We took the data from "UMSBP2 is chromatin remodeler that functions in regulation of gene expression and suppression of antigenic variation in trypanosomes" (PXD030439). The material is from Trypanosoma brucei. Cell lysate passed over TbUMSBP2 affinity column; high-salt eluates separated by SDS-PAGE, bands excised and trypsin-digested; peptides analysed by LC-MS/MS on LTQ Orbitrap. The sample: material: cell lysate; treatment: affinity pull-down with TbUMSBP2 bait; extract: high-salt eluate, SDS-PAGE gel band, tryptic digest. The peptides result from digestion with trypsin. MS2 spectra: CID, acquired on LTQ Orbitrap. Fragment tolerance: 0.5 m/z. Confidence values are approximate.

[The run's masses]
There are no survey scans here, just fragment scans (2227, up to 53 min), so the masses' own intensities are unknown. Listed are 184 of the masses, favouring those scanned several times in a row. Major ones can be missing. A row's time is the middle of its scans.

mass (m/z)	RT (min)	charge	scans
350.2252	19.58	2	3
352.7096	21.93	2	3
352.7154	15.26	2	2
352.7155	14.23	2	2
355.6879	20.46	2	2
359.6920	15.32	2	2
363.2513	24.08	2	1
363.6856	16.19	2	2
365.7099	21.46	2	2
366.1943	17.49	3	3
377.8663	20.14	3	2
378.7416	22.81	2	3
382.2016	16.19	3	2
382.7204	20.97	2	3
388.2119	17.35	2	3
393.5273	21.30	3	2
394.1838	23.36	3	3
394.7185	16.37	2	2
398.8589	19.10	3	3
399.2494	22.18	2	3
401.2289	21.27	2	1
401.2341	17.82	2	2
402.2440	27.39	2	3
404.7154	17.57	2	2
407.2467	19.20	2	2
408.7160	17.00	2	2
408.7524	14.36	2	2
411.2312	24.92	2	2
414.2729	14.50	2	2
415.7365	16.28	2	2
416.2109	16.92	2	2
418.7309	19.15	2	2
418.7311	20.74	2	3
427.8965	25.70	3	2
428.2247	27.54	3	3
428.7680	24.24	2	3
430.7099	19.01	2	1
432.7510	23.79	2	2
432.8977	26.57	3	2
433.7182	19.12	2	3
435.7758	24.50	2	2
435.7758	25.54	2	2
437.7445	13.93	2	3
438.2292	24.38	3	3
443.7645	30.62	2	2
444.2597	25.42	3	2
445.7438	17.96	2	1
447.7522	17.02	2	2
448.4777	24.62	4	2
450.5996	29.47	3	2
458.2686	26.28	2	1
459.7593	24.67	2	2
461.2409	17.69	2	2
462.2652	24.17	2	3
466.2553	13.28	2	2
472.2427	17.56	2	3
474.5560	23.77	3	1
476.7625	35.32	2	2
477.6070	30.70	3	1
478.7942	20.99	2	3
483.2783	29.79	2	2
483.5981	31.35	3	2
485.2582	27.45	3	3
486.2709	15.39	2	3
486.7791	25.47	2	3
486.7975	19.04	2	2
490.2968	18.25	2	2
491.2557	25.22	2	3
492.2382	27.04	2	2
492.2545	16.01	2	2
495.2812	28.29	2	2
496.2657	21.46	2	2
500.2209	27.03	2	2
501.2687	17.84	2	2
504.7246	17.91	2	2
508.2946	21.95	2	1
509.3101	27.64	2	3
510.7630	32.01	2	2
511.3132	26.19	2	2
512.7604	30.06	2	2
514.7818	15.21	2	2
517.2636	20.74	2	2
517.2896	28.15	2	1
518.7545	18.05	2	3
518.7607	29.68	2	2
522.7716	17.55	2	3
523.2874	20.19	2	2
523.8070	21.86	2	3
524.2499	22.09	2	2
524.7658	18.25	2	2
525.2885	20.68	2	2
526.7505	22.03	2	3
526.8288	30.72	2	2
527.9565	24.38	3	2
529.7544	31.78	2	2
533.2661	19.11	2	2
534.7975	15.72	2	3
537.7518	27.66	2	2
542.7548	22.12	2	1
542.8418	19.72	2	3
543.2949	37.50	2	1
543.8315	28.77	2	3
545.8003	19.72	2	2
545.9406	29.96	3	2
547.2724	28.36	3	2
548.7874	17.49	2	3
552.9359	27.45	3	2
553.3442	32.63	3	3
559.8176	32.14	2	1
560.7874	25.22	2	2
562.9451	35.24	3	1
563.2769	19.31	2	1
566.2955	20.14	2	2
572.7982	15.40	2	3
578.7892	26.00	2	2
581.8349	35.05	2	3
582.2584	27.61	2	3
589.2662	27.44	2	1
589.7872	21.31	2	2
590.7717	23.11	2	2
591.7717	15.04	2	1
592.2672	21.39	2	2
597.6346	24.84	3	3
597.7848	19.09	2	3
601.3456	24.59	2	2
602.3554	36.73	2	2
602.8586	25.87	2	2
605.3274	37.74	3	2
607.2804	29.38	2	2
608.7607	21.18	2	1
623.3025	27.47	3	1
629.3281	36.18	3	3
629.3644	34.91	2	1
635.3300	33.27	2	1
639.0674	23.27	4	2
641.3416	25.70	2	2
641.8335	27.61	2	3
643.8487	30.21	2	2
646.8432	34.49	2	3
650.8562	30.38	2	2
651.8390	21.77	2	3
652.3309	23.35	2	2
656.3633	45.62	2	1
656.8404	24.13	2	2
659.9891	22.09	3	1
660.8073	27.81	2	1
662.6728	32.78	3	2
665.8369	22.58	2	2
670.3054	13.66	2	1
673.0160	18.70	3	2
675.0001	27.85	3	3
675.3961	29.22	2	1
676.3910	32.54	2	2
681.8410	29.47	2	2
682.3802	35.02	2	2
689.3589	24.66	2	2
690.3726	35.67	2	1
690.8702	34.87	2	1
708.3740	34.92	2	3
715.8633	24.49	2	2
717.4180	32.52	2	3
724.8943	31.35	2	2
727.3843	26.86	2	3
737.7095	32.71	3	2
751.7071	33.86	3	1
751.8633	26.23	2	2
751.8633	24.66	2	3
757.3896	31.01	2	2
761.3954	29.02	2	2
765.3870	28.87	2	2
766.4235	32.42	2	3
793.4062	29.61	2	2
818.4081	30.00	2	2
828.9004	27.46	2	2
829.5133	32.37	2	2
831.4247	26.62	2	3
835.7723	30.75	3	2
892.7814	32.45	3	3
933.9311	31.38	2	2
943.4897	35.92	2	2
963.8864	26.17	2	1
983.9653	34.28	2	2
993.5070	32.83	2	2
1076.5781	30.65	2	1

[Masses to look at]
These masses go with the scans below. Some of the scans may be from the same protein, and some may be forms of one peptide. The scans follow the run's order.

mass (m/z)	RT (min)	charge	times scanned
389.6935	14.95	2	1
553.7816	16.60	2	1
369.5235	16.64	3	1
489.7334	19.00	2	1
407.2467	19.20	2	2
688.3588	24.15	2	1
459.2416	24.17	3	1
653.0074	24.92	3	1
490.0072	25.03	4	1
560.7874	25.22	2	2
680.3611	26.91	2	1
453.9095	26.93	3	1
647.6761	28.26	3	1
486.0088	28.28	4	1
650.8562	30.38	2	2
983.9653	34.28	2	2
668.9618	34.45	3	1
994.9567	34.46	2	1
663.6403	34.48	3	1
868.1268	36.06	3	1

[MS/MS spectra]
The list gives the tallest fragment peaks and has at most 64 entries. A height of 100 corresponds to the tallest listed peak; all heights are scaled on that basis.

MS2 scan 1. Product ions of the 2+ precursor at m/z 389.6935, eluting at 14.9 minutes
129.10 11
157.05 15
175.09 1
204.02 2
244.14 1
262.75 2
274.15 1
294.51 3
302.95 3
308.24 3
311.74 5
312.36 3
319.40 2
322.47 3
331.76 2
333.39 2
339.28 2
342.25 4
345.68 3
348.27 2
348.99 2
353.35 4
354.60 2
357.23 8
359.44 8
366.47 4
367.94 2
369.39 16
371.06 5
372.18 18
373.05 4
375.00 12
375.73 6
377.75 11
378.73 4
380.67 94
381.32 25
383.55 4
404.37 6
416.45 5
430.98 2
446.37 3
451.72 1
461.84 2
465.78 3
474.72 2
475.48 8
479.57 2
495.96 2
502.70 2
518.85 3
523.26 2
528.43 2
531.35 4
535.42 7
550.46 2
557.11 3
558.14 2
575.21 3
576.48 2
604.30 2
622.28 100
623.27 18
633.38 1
ID: GVSMAEGK - 0.98
From: Phosphoglycerate kinase, cytosolic (P07377)
Peaks accounted for:
622.28  y6
380.67  prec-H2O 2+
623.27  y6 M+1
157.05  b2
375.00  b4
129.10  a2 or y1-H2O
357.23  b4-H2O
575.21  b6
204.02  y2

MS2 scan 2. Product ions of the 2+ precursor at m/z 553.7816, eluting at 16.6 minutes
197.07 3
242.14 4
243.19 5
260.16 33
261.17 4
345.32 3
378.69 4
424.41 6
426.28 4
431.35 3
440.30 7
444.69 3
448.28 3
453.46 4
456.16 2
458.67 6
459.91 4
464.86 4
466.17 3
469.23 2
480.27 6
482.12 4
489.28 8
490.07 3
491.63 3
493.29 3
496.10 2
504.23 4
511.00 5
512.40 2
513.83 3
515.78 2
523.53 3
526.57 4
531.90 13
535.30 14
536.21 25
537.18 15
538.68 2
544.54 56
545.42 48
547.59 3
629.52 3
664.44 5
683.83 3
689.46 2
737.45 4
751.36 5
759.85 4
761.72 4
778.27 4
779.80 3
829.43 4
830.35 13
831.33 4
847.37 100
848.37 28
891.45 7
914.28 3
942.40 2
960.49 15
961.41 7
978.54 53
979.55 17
ID: KSINEC[Carbamidomethyl]DLK - 0.99
From: Phosphoglycerate kinase, cytosolic (P07377)
Peaks accounted for:
847.37  b7
544.54  prec-H2O 2+
978.54  y8
260.16  y2
848.37  b7 M+1
979.55  y8 M+1
960.49  b8
535.30  y4
830.35  b7-NH3
891.45  y7
243.19  y2-NH3
829.43  b7-H2O
426.28  b4-NH3
831.33  b7-NH3 M+1
942.40  b8-H2O

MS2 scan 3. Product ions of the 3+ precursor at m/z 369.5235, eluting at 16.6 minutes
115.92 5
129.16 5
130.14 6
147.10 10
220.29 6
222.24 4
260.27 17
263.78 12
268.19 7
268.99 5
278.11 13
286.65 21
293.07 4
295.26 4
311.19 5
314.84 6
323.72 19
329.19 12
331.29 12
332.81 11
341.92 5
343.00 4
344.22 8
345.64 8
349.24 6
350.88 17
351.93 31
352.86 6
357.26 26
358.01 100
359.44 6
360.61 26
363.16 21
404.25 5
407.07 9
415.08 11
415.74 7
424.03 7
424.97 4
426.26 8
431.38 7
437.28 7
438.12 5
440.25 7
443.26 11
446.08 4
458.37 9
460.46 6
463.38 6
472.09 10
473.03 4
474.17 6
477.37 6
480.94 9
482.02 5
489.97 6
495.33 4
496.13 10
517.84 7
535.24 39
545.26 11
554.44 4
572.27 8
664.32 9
ID: KSINEC[Carbamidomethyl]DLK - 0.99
From: Phosphoglycerate kinase, cytosolic (P07377)
Peaks accounted for:
535.24  y4
357.26  y3-H2O
286.65  b5 2+
260.27  y2
329.19  b3
443.26  b4
332.81  y5 2+
147.10  y1
664.32  y5
480.94  b8 2+ or y8-H2O 2+
572.27  b5
268.19  y4 2+
311.19  b3-H2O
222.24  b4 2+

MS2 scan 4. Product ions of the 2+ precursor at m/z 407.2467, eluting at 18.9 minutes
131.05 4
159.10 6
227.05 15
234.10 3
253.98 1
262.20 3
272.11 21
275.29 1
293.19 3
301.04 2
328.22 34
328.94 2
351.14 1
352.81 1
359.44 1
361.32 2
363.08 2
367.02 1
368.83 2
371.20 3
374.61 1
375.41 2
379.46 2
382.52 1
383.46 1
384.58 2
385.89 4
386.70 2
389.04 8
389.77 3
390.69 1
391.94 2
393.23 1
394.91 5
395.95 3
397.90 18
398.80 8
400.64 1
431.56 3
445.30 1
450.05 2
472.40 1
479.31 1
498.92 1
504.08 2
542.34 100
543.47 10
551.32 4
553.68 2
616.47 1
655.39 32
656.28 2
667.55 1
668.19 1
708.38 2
ID: SALPAVQK - 0.99
From: Phosphoglycerate kinase, cytosolic (P07377)
Peaks accounted for:
542.34  y5
328.22  y6 2+
655.39  y6
272.11  b3
397.90  prec-H2O 2+
543.47  y5 M+1
159.10  b2
131.05  a2
656.28  y6 M+1

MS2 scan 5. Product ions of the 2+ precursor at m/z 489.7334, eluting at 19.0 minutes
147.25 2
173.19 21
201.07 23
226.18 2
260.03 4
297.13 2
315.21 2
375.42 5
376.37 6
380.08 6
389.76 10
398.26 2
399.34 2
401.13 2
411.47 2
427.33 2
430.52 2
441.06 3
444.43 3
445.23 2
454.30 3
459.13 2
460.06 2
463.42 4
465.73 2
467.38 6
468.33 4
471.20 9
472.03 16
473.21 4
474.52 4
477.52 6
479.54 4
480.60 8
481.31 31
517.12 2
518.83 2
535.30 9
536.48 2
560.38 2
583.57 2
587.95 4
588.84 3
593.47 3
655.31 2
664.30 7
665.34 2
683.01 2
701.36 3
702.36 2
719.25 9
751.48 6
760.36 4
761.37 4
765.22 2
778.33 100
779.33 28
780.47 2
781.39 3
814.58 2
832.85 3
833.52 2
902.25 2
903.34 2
Against scan 3, the neutral mass is about 128.10 Da lighter. Shared peaks include that scan's y1, y4 and y5. Shifted by that mass: scan 3's b3 to 201.07 (b2 here).
ID: SINEC[Carbamidomethyl]DLK - 0.99
From: Phosphoglycerate kinase, cytosolic (P07377)
Peaks accounted for:
778.33  y6
779.33  y6 M+1
201.07  b2
173.19  a2
389.76  y6 2+
719.25  b6
535.30  y4
664.30  y5
760.36  y6-H2O
701.36  b6-H2O
147.25  y1
665.34  y5 M+1
536.48  y4 M+1

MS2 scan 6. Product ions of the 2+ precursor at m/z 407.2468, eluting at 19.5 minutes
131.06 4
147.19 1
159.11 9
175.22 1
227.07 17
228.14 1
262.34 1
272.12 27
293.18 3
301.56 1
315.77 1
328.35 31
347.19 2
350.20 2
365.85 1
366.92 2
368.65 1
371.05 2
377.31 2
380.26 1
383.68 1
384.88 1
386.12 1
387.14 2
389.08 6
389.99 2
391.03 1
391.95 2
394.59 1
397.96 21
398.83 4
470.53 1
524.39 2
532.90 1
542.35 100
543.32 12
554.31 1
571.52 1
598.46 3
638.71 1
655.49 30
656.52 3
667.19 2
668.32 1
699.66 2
The same precursor as scan 4. The peaks in common include scan 4's b2, b3, y5, y6 and y6 2+.
ID: SALPAVQK - 0.85
From: Phosphoglycerate kinase, cytosolic (P07377)
Peaks accounted for:
542.35  y5
328.35  y6 2+
655.49  y6
272.12  b3
397.96  prec-H2O 2+
543.32  y5 M+1
159.11  b2
131.06  a2
656.52  y6 M+1

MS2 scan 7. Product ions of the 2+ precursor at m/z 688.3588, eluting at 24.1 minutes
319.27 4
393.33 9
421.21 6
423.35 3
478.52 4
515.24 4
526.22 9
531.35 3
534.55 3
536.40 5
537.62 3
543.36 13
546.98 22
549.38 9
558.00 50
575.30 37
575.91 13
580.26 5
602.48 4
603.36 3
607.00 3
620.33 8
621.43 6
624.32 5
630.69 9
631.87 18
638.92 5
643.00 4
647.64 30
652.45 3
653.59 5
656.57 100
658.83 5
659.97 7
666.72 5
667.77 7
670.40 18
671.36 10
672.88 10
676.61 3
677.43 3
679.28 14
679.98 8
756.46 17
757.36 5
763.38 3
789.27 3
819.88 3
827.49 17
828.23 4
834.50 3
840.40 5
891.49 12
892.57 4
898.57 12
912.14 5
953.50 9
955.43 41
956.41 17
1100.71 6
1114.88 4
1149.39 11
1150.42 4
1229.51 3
ID: ILGHGAAGYLM[Oxidation]EK - 0.99
From: Phosphoglycerate kinase, cytosolic (P08893)
Peaks accounted for:
955.43  y9
575.30  y11 2+
546.98  y10 2+
631.87  y12 2+
956.41  y9 M+1
756.46  y6
827.49  y7
679.28  prec-H2O 2+
898.57  y8
1149.39  y11
393.33  a4
549.38  b6
953.50  b10
620.33  b7
421.21  b4
1100.71  b11
840.40  b9
536.40  y4
757.36  y6 M+1
1150.42  y11 M+1
602.48  b7-H2O
423.35  y3
677.43  b8
1229.51  b12
531.35  b6-H2O

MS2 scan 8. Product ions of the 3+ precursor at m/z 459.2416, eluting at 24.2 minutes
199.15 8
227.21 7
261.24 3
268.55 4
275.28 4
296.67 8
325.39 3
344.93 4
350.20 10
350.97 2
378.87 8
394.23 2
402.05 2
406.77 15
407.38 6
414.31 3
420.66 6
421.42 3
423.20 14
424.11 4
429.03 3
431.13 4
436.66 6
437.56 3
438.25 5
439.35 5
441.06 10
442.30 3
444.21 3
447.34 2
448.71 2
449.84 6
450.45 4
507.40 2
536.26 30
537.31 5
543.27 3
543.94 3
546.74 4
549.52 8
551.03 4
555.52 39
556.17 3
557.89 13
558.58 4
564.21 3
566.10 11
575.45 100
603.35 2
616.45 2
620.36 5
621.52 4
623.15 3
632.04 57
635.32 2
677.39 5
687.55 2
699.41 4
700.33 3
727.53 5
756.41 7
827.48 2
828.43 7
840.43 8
The same neutral mass as scan 7, at another charge and at about the same time. Recurring here: that scan's b9, y3, y4, y6, y7, y10 2+, y11 2+ and y12 2+.
ID: ILGHGAAGYLM[Oxidation]EK - 0.99
From: Phosphoglycerate kinase, cytosolic (P08893)
Peaks accounted for:
575.45  y11 2+
632.04  y12 2+
536.26  y4
423.20  y3
441.06  y8-H2O 2+ or y8-NH3 2+
350.20  y5 2+
199.15  a2
840.43  b9
378.87  y6 2+
756.41  y6
227.21  b2
677.39  b8
537.31  y4 M+1
620.36  b7
699.41  y5
546.74  y10 2+
424.11  y3 M+1
414.31  y7 2+
827.48  y7

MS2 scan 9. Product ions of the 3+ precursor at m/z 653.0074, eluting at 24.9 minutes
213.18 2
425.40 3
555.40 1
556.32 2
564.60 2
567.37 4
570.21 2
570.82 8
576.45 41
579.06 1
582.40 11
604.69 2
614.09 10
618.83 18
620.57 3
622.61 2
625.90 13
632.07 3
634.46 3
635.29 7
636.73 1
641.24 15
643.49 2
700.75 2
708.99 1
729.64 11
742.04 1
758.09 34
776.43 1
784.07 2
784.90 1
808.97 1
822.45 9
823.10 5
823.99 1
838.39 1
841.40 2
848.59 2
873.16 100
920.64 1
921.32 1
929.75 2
ID: VLTEGGSC[Carbamidomethyl]VLM[Oxidation]SHLGRPK - 0.90
From: Phosphoglycerate kinase, cytosolic (P07377)
Peaks accounted for:
873.16  y16 2+
576.45  y16-H2O 3+
758.09  y14 2+
625.90  b12 2+
582.40  b11 2+ or y16 3+
729.64  y13 2+
614.09  y17-H2O 3+
822.45  y15 2+
929.75  y17 2+
848.59  b16-H2O 2+

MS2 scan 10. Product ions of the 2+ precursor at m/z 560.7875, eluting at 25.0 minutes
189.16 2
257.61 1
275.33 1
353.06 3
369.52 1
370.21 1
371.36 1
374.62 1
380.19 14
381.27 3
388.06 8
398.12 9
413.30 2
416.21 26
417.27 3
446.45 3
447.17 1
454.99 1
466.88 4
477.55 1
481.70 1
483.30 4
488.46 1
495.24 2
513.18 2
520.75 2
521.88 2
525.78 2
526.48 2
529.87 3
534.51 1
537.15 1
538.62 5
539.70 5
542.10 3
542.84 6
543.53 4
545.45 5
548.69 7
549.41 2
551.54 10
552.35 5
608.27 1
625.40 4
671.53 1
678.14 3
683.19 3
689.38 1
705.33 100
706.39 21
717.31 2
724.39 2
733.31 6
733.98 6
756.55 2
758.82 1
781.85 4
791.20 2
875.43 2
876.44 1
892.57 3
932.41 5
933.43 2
ID: STGGIPGFEQK - 0.99
From: Phosphoglycerate kinase, cytosolic (P08893)
Peaks accounted for:
705.33  y6
416.21  b5
706.39  y6 M+1
398.12  b5-H2O
388.06  a5
932.41  y9
466.88  y9 2+
417.27  b5 M+1
717.31  b8
875.43  y8
933.43  y9 M+1
876.44  y8 M+1

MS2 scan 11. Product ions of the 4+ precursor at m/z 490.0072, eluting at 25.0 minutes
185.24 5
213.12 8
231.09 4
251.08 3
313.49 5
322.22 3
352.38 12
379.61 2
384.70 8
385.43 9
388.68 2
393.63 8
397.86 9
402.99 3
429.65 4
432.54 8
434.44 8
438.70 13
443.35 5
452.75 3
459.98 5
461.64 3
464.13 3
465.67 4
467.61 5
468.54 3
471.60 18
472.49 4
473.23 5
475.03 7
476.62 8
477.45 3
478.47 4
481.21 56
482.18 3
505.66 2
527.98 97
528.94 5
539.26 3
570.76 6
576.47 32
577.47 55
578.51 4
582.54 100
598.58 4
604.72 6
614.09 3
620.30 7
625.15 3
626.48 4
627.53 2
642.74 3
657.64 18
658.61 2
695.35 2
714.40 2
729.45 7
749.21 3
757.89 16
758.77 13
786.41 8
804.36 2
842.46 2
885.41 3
ID: VLTEGGSC[Carbamidomethyl]VLM[Oxidation]SHLGRPK - 0.99
From: Phosphoglycerate kinase, cytosolic (P07377)
Peaks accounted for:
582.54  b11 2+ or y16 3+
527.98  y9 2+
577.47  y10 2+
471.60  y8 2+
657.64  y11 2+
757.89  y14 2+
438.70  y11 3+
352.38  y9 3+
385.43  y10 3+
397.86  y7 2+
786.41  b8-H2O
213.12  b2
729.45  y13 2+
185.24  a2
539.26  b6-H2O
804.36  b8

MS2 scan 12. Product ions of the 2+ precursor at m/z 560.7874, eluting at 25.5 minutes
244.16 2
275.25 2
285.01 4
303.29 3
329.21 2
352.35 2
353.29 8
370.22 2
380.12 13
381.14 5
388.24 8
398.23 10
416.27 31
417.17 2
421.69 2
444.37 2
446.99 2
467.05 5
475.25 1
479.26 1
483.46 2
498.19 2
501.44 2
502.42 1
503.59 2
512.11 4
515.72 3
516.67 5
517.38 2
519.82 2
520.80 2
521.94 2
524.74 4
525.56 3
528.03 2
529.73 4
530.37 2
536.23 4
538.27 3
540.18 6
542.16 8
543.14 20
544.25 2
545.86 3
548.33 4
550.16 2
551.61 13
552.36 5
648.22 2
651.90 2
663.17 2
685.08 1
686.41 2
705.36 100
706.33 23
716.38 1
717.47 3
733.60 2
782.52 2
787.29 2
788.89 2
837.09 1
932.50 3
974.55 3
Same precursor as scan 10. The peaks in common include that scan's b5, b8, y6 and y9.
ID: STGGIPGFEQK - 0.99
From: Phosphoglycerate kinase, cytosolic (P08893)
Peaks accounted for:
705.36  y6
416.27  b5
706.33  y6 M+1
551.61  prec-H2O 2+
398.23  b5-H2O
353.29  y6 2+
388.24  a5
932.50  y9
974.55  b10
303.29  b4
717.47  b8
417.17  b5 M+1

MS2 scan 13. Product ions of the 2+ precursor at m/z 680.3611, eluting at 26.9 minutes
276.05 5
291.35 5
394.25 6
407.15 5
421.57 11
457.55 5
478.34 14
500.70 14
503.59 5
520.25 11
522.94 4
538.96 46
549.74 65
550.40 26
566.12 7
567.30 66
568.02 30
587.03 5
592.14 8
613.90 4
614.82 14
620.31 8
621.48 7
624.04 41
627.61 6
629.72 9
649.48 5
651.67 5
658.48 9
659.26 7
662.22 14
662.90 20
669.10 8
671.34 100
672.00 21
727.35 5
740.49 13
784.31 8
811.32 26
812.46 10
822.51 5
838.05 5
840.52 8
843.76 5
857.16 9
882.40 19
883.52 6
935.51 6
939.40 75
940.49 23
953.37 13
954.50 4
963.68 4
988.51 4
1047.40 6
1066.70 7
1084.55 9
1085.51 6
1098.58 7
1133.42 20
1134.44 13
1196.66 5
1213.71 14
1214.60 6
Compared with scan 8, the neutral mass is about 16.00 Da lighter. The peaks in common include that scan's b7 and b9. Moved by the same mass, divided by the ion's charge: scan 8's y3 to 407.15, y4 to 520.25, y6 to 740.49, y7 to 811.32, y10 2+ to 538.96.
ID: ILGHGAAGYLMEK - 0.99
From: Phosphoglycerate kinase, cytosolic (P08893)
Peaks accounted for:
671.34  prec-H2O 2+
939.40  y9
567.30  y11 2+
538.96  y10 2+
624.04  y12 2+
811.32  y7
940.49  y9 M+1
1133.42  y11
882.40  y8
614.82  y12-H2O 2+
478.34  b5
1213.71  b12
1134.44  y11 M+1
740.49  y6
953.37  b10
520.25  y4
812.46  y7 M+1
1084.55  b11
620.31  b7
840.52  b9
1066.70  b11-H2O
883.52  y8 M+1
1085.51  b11 M+1
935.51  b10-H2O
1214.60  b12 M+1
407.15  y3
822.51  b9-H2O
276.05  y2
954.50  b10 M+1

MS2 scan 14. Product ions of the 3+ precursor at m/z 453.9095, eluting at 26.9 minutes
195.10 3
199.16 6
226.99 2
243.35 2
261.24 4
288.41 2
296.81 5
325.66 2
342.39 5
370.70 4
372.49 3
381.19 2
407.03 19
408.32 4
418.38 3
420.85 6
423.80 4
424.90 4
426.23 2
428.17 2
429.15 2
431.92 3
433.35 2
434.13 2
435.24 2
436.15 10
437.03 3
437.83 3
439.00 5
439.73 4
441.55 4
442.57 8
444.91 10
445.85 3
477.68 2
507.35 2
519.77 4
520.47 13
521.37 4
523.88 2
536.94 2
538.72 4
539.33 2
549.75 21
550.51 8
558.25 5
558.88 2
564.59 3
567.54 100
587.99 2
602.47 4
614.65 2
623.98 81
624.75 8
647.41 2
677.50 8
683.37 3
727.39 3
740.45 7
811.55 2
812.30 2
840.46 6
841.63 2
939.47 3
Same neutral mass as scan 13, at another charge and at about the same time. The peaks in common include that scan's b9, y4, y6, y7, y9, y11 2+ and y12 2+.
ID: ILGHGAAGYLMEK - 0.99
From: Phosphoglycerate kinase, cytosolic (P08893)
Peaks accounted for:
567.54  y11 2+
623.98  y12 2+
520.47  y4
677.50  b8
740.45  y6
420.85  b9 2+
840.46  b9
521.37  y4 M+1
683.37  y5
939.47  y9
841.63  b9 M+1
811.55  y7

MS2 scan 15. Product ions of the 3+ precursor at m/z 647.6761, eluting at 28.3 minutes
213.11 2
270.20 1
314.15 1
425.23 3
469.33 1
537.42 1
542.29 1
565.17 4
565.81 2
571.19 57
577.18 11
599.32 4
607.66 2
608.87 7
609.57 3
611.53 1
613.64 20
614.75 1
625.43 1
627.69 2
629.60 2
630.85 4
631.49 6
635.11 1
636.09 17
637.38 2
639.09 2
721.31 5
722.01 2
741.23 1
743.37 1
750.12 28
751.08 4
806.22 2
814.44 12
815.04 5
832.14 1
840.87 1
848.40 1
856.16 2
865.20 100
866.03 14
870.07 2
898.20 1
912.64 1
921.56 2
Relative to scan 9, the neutral mass is about 15.99 Da lighter. Moved by the same mass, divided by the ion's charge: scan 9's y13 2+ to 721.31, y14 2+ to 750.12, y15 2+ to 814.44, y16 2+ to 865.20.
ID: VLTEGGSC[Carbamidomethyl]VLMSHLGRPK - 0.90
From: Phosphoglycerate kinase, cytosolic (P07377)
Peaks accounted for:
865.20  y16 2+
571.19  y16-H2O 3+
750.12  y14 2+
814.44  y15 2+
577.18  y16 3+
721.31  y13 2+
565.17  b11-H2O 2+
425.23  b4-H2O
856.16  y16-H2O 2+

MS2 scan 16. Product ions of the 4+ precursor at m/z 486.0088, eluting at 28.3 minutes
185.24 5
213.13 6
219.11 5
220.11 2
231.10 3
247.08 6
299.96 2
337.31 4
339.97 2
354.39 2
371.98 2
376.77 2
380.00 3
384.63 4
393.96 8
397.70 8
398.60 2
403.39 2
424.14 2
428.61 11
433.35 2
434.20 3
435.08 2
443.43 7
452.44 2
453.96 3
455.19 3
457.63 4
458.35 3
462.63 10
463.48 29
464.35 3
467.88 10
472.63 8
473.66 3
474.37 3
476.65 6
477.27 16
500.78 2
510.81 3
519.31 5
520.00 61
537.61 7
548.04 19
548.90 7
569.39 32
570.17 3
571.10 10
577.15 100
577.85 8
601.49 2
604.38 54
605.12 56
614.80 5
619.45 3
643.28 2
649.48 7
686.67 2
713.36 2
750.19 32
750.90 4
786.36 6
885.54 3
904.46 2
Against scan 11, this peptide measures about 15.99 Da lighter. Shared peaks include scan 11's b2. Shifted by that mass, divided by the ion's charge: scan 11's y8 2+ to 463.48, y9 2+ to 520.00, y10 2+ to 569.39, y11 2+ to 649.48, y14 2+ to 750.19.
ID: VLTEGGSC[Carbamidomethyl]VLMSHLGRPK - 0.99
From: Phosphoglycerate kinase, cytosolic (P07377)
Peaks accounted for:
577.15  y16 3+
520.00  y9 2+
569.39  y10 2+
750.19  y14 2+
463.48  y8 2+
462.63  y12 3+
571.10  y16-H2O 3+
649.48  y11 2+
213.13  b2
786.36  b8-H2O
185.24  a2

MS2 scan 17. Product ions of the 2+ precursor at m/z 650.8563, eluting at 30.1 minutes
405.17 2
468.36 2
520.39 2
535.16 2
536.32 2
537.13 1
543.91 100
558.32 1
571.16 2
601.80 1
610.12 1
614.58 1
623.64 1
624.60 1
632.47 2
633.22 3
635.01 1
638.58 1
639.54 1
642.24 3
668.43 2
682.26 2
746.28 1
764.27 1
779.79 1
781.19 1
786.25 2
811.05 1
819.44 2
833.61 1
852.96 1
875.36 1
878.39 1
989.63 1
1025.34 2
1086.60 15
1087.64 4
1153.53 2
ID: TLPGVTVLDEKE - 0.99
From: Phosphoglycerate kinase, cytosolic (P08893)
Peaks accounted for:
543.91  y10 2+
1086.60  y10
1087.64  y10 M+1
633.22  y5
520.39  y4
1153.53  b11

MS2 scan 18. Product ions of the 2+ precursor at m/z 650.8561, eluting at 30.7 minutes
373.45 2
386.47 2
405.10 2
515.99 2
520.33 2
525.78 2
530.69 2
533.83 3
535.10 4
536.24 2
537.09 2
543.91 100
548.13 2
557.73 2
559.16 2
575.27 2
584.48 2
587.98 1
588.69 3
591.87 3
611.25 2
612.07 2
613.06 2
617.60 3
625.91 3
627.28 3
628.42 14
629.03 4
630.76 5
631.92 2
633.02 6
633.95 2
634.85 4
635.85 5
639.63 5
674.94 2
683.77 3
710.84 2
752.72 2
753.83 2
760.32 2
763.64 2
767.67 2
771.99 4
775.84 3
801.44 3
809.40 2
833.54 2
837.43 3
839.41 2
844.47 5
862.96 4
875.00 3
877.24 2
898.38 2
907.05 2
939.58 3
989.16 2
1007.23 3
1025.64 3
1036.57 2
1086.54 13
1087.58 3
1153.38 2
Same precursor as scan 17. Recurring here: scan 17's y4, y10 and y10 2+.
ID: TLPGVTVLDEKE - 0.99
From: Phosphoglycerate kinase, cytosolic (P08893)
Peaks accounted for:
543.91  y10 2+
1086.54  y10
1025.64  b10
1087.58  y10 M+1
520.33  y4
833.54  y7

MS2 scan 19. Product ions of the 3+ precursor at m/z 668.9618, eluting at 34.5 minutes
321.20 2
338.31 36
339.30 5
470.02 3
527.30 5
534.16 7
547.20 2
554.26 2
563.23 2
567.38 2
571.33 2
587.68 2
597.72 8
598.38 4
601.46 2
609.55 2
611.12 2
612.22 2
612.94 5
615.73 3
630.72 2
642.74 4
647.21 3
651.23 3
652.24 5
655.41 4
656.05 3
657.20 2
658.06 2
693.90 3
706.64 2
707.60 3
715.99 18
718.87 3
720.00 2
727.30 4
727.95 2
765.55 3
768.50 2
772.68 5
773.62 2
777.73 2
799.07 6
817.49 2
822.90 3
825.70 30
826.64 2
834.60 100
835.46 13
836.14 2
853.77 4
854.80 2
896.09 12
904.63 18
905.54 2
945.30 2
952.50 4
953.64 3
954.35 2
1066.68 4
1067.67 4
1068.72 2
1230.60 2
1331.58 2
ID: VDFNVPLDDGNITNDYR with a calcium ion in place of two protons (+37.947 Da) (unlocalised) - 0.90
From: Phosphoglycerate kinase, cytosolic (P07377)
Peaks accounted for:
834.60  b15 2+
338.31  y2
825.70  b15-H2O 2+
715.99  y12 2+
896.09  y15 2+
612.94  b11 2+
527.30  b9 2+
655.41  b6-NH3
1067.67  y9
952.50  y8
470.02  b8 2+
765.55  y13 2+
567.38  y4
1068.72  y9 M+1

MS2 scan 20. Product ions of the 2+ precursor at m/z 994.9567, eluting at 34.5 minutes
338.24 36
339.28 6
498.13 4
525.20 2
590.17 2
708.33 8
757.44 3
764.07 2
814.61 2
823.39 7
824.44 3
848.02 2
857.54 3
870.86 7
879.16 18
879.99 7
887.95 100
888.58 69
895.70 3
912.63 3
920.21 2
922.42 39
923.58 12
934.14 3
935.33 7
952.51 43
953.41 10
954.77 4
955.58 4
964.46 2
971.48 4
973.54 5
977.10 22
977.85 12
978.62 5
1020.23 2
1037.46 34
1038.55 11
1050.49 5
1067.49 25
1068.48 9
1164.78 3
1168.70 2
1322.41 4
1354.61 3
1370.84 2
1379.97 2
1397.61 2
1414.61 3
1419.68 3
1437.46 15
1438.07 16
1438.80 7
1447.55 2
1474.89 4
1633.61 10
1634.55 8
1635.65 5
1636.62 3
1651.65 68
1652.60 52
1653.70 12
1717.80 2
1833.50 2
Relative to scan 19, this peptide measures about 15.96 Da lighter. The peaks in common include that scan's y2, y8 and y9. Moved by the same mass, divided by the ion's charge: scan 19's y15 2+ to 887.95.
ID: VDFNVPLDDGNITNDYR with a sodium ion in place of a proton (+21.982 Da) (unlocalised) - 0.90
From: Phosphoglycerate kinase, cytosolic (P07377)
Peaks accounted for:
887.95  y15 2+
1651.65  b15
1652.60  b15 M+1
952.51  y8
922.42  b8
338.24  y2
1037.46  b9
1067.49  y9
879.16  y15-H2O 2+
923.58  b8 M+1
1038.55  b9 M+1
1633.61  b15-H2O
953.41  y8 M+1
1068.48  y9 M+1
1634.55  b15-H2O M+1
1050.49  y9-NH3
1414.61  y12
814.61  y14 2+
1397.61  y12-NH3
525.20  y9-H2O 2+

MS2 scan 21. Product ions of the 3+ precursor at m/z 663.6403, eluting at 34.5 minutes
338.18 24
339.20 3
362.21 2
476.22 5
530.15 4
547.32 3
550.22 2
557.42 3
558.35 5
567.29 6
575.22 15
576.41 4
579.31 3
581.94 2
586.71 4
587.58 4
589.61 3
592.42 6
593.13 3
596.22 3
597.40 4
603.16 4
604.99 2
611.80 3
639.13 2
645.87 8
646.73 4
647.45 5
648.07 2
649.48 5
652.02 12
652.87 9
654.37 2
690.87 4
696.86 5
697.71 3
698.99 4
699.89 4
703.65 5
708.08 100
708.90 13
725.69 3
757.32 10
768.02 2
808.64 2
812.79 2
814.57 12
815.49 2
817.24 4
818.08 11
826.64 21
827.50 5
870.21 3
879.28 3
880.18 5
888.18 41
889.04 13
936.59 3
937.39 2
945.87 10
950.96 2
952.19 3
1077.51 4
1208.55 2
Same neutral mass as scan 20, at another charge and at about the same time. The peaks in common include that scan's y2, y14 2+ and y15 2+.
ID: VDFNVPLDDGNITNDYR with a sodium ion in place of a proton (+21.982 Da) (unlocalised) - 0.90
From: Phosphoglycerate kinase, cytosolic (P07377)
Peaks accounted for:
708.08  y12 2+
888.18  y15 2+
338.18  y2
826.64  b15 2+
575.22  b5
814.57  y14 2+
945.87  y16 2+
757.32  y13 2+
567.29  y4
476.22  b4
576.41  b5 M+1
1208.55  b11
550.22  y4-NH3
362.21  b3

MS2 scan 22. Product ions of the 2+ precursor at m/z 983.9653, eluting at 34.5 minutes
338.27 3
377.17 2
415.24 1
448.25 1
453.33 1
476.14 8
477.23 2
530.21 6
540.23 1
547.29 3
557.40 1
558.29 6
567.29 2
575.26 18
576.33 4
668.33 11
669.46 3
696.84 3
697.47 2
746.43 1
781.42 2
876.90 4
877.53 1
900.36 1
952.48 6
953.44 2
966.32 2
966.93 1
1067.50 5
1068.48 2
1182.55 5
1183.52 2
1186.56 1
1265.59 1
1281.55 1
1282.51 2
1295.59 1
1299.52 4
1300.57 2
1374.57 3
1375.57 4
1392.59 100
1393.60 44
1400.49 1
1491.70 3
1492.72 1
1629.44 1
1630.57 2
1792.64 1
Against scan 20, the neutral mass is about 21.98 Da lighter. The peaks in common include scan 20's y2, y8 and y9. Shifted by that mass, divided by the ion's charge: that scan's y12 to 1392.59, y15 2+ to 876.90.
ID: VDFNVPLDDGNITNDYR - 0.99
From: Phosphoglycerate kinase, cytosolic (P07377)
Peaks accounted for:
1392.59  y12
1393.60  y12 M+1
575.26  b5
668.33  y5
476.14  b4
952.48  y8
558.29  b5-NH3
1182.55  y10
1067.50  y9
1299.52  b12
1375.57  y12-NH3
576.33  b5 M+1
876.90  y15 2+
1374.57  y12-H2O
1491.70  y13
696.84  y12 2+
669.46  y5 M+1
547.29  a5
338.27  y2
781.42  y6
567.29  y4
1300.57  b12 M+1
953.44  y8 M+1
1282.51  b12-NH3
1068.48  y9 M+1
1183.52  y10 M+1
477.23  b4 M+1
1492.72  y13 M+1
453.33  y3
1186.56  b11

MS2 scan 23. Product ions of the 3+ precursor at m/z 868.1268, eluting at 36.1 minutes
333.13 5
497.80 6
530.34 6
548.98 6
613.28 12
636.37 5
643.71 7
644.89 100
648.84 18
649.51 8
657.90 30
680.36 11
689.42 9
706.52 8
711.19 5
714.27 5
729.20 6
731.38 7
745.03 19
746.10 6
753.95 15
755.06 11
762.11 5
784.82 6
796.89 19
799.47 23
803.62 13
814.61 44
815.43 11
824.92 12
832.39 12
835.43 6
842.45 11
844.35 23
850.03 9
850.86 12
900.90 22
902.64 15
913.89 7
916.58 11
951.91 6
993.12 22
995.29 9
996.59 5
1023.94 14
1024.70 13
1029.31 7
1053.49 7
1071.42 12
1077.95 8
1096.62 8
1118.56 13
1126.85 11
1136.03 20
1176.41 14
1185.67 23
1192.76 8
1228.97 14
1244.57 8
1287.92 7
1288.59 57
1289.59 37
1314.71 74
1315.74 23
ID: LSELLSRPVTFAPDC[Carbamidomethyl]LNAADVVSK - 0.99
From: Phosphoglycerate kinase, cytosolic (P07377)
Peaks accounted for:
644.89  y12 2+
1314.71  b12
1288.59  y12
1289.59  y12 M+1
657.90  b12 2+
844.35  b15 2+
799.47  b7
1315.74  b12 M+1
900.90  b16 2+
993.12  b18 2+
1136.03  b21 2+
745.03  y14-H2O 2+
648.84  b12-H2O 2+
902.64  y17 2+
753.95  y14 2+
1023.94  y19 2+
1228.97  b23 2+
803.62  y8
1126.85  b21-H2O 2+
680.36  y13 2+
916.58  y9
689.42  y7
1096.62  b10
706.52  b13 2+
1192.76  y22-H2O 2+
530.34  y5-NH3
548.98  b10 2+
333.13  y3

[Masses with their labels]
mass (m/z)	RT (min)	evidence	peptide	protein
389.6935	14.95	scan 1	GVSMAEGK	Phosphoglycerate kinase, cytosolic (P07377)
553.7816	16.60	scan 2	KSINEC[Carbamidomethyl]DLK	Phosphoglycerate kinase, cytosolic (P07377)
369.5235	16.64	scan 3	KSINEC[Carbamidomethyl]DLK	Phosphoglycerate kinase, cytosolic (P07377)
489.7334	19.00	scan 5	SINEC[Carbamidomethyl]DLK	Phosphoglycerate kinase, cytosolic (P07377)
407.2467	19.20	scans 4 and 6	SALPAVQK	Phosphoglycerate kinase, cytosolic (P07377)
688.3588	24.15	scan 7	ILGHGAAGYLM[Oxidation]EK	Phosphoglycerate kinase, cytosolic (P08893)
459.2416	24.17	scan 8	ILGHGAAGYLM[Oxidation]EK	Phosphoglycerate kinase, cytosolic (P08893)
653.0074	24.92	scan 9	VLTEGGSC[Carbamidomethyl]VLM[Oxidation]SHLGRPK	Phosphoglycerate kinase, cytosolic (P07377)
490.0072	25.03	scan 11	VLTEGGSC[Carbamidomethyl]VLM[Oxidation]SHLGRPK	Phosphoglycerate kinase, cytosolic (P07377)
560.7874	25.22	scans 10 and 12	STGGIPGFEQK	Phosphoglycerate kinase, cytosolic (P08893)
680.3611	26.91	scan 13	ILGHGAAGYLMEK	Phosphoglycerate kinase, cytosolic (P08893)
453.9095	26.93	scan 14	ILGHGAAGYLMEK	Phosphoglycerate kinase, cytosolic (P08893)
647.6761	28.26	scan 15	VLTEGGSC[Carbamidomethyl]VLMSHLGRPK	Phosphoglycerate kinase, cytosolic (P07377)
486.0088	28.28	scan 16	VLTEGGSC[Carbamidomethyl]VLMSHLGRPK	Phosphoglycerate kinase, cytosolic (P07377)
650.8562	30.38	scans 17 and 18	TLPGVTVLDEKE	Phosphoglycerate kinase, cytosolic (P08893)
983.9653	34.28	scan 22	VDFNVPLDDGNITNDYR	Phosphoglycerate kinase, cytosolic (P07377)
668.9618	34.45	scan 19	VDFNVPLDDGNITNDYR with a calcium ion in place of two protons (+37.947 Da); the site is not settled	Phosphoglycerate kinase, cytosolic (P07377)
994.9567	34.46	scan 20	VDFNVPLDDGNITNDYR, carrying a sodium ion in place of a proton (+21.982 Da) at an undetermined site	Phosphoglycerate kinase, cytosolic (P07377)
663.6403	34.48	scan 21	VDFNVPLDDGNITNDYR and a sodium ion in place of a proton (+21.982 Da), position not fixed by the fragments	Phosphoglycerate kinase, cytosolic (P07377)
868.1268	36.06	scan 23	LSELLSRPVTFAPDC[Carbamidomethyl]LNAADVVSK	Phosphoglycerate kinase, cytosolic (P07377)

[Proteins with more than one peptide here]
- Scans 1, 2, 3, 4, 5, 6, 9, 11, 15, 16, 19, 20, 21, 22 and 23: 7 peptides of Phosphoglycerate kinase, cytosolic (P07377). These scans cover residues 7-15, 23-39, 42-75 and 99-122 of its 421 residues.
- Scans 7, 8, 10, 12, 13, 14, 17 and 18: 3 peptides of Phosphoglycerate kinase, cytosolic (P08893). These scans cover residues 79-89, 183-195 and 409-420 of its 420 residues.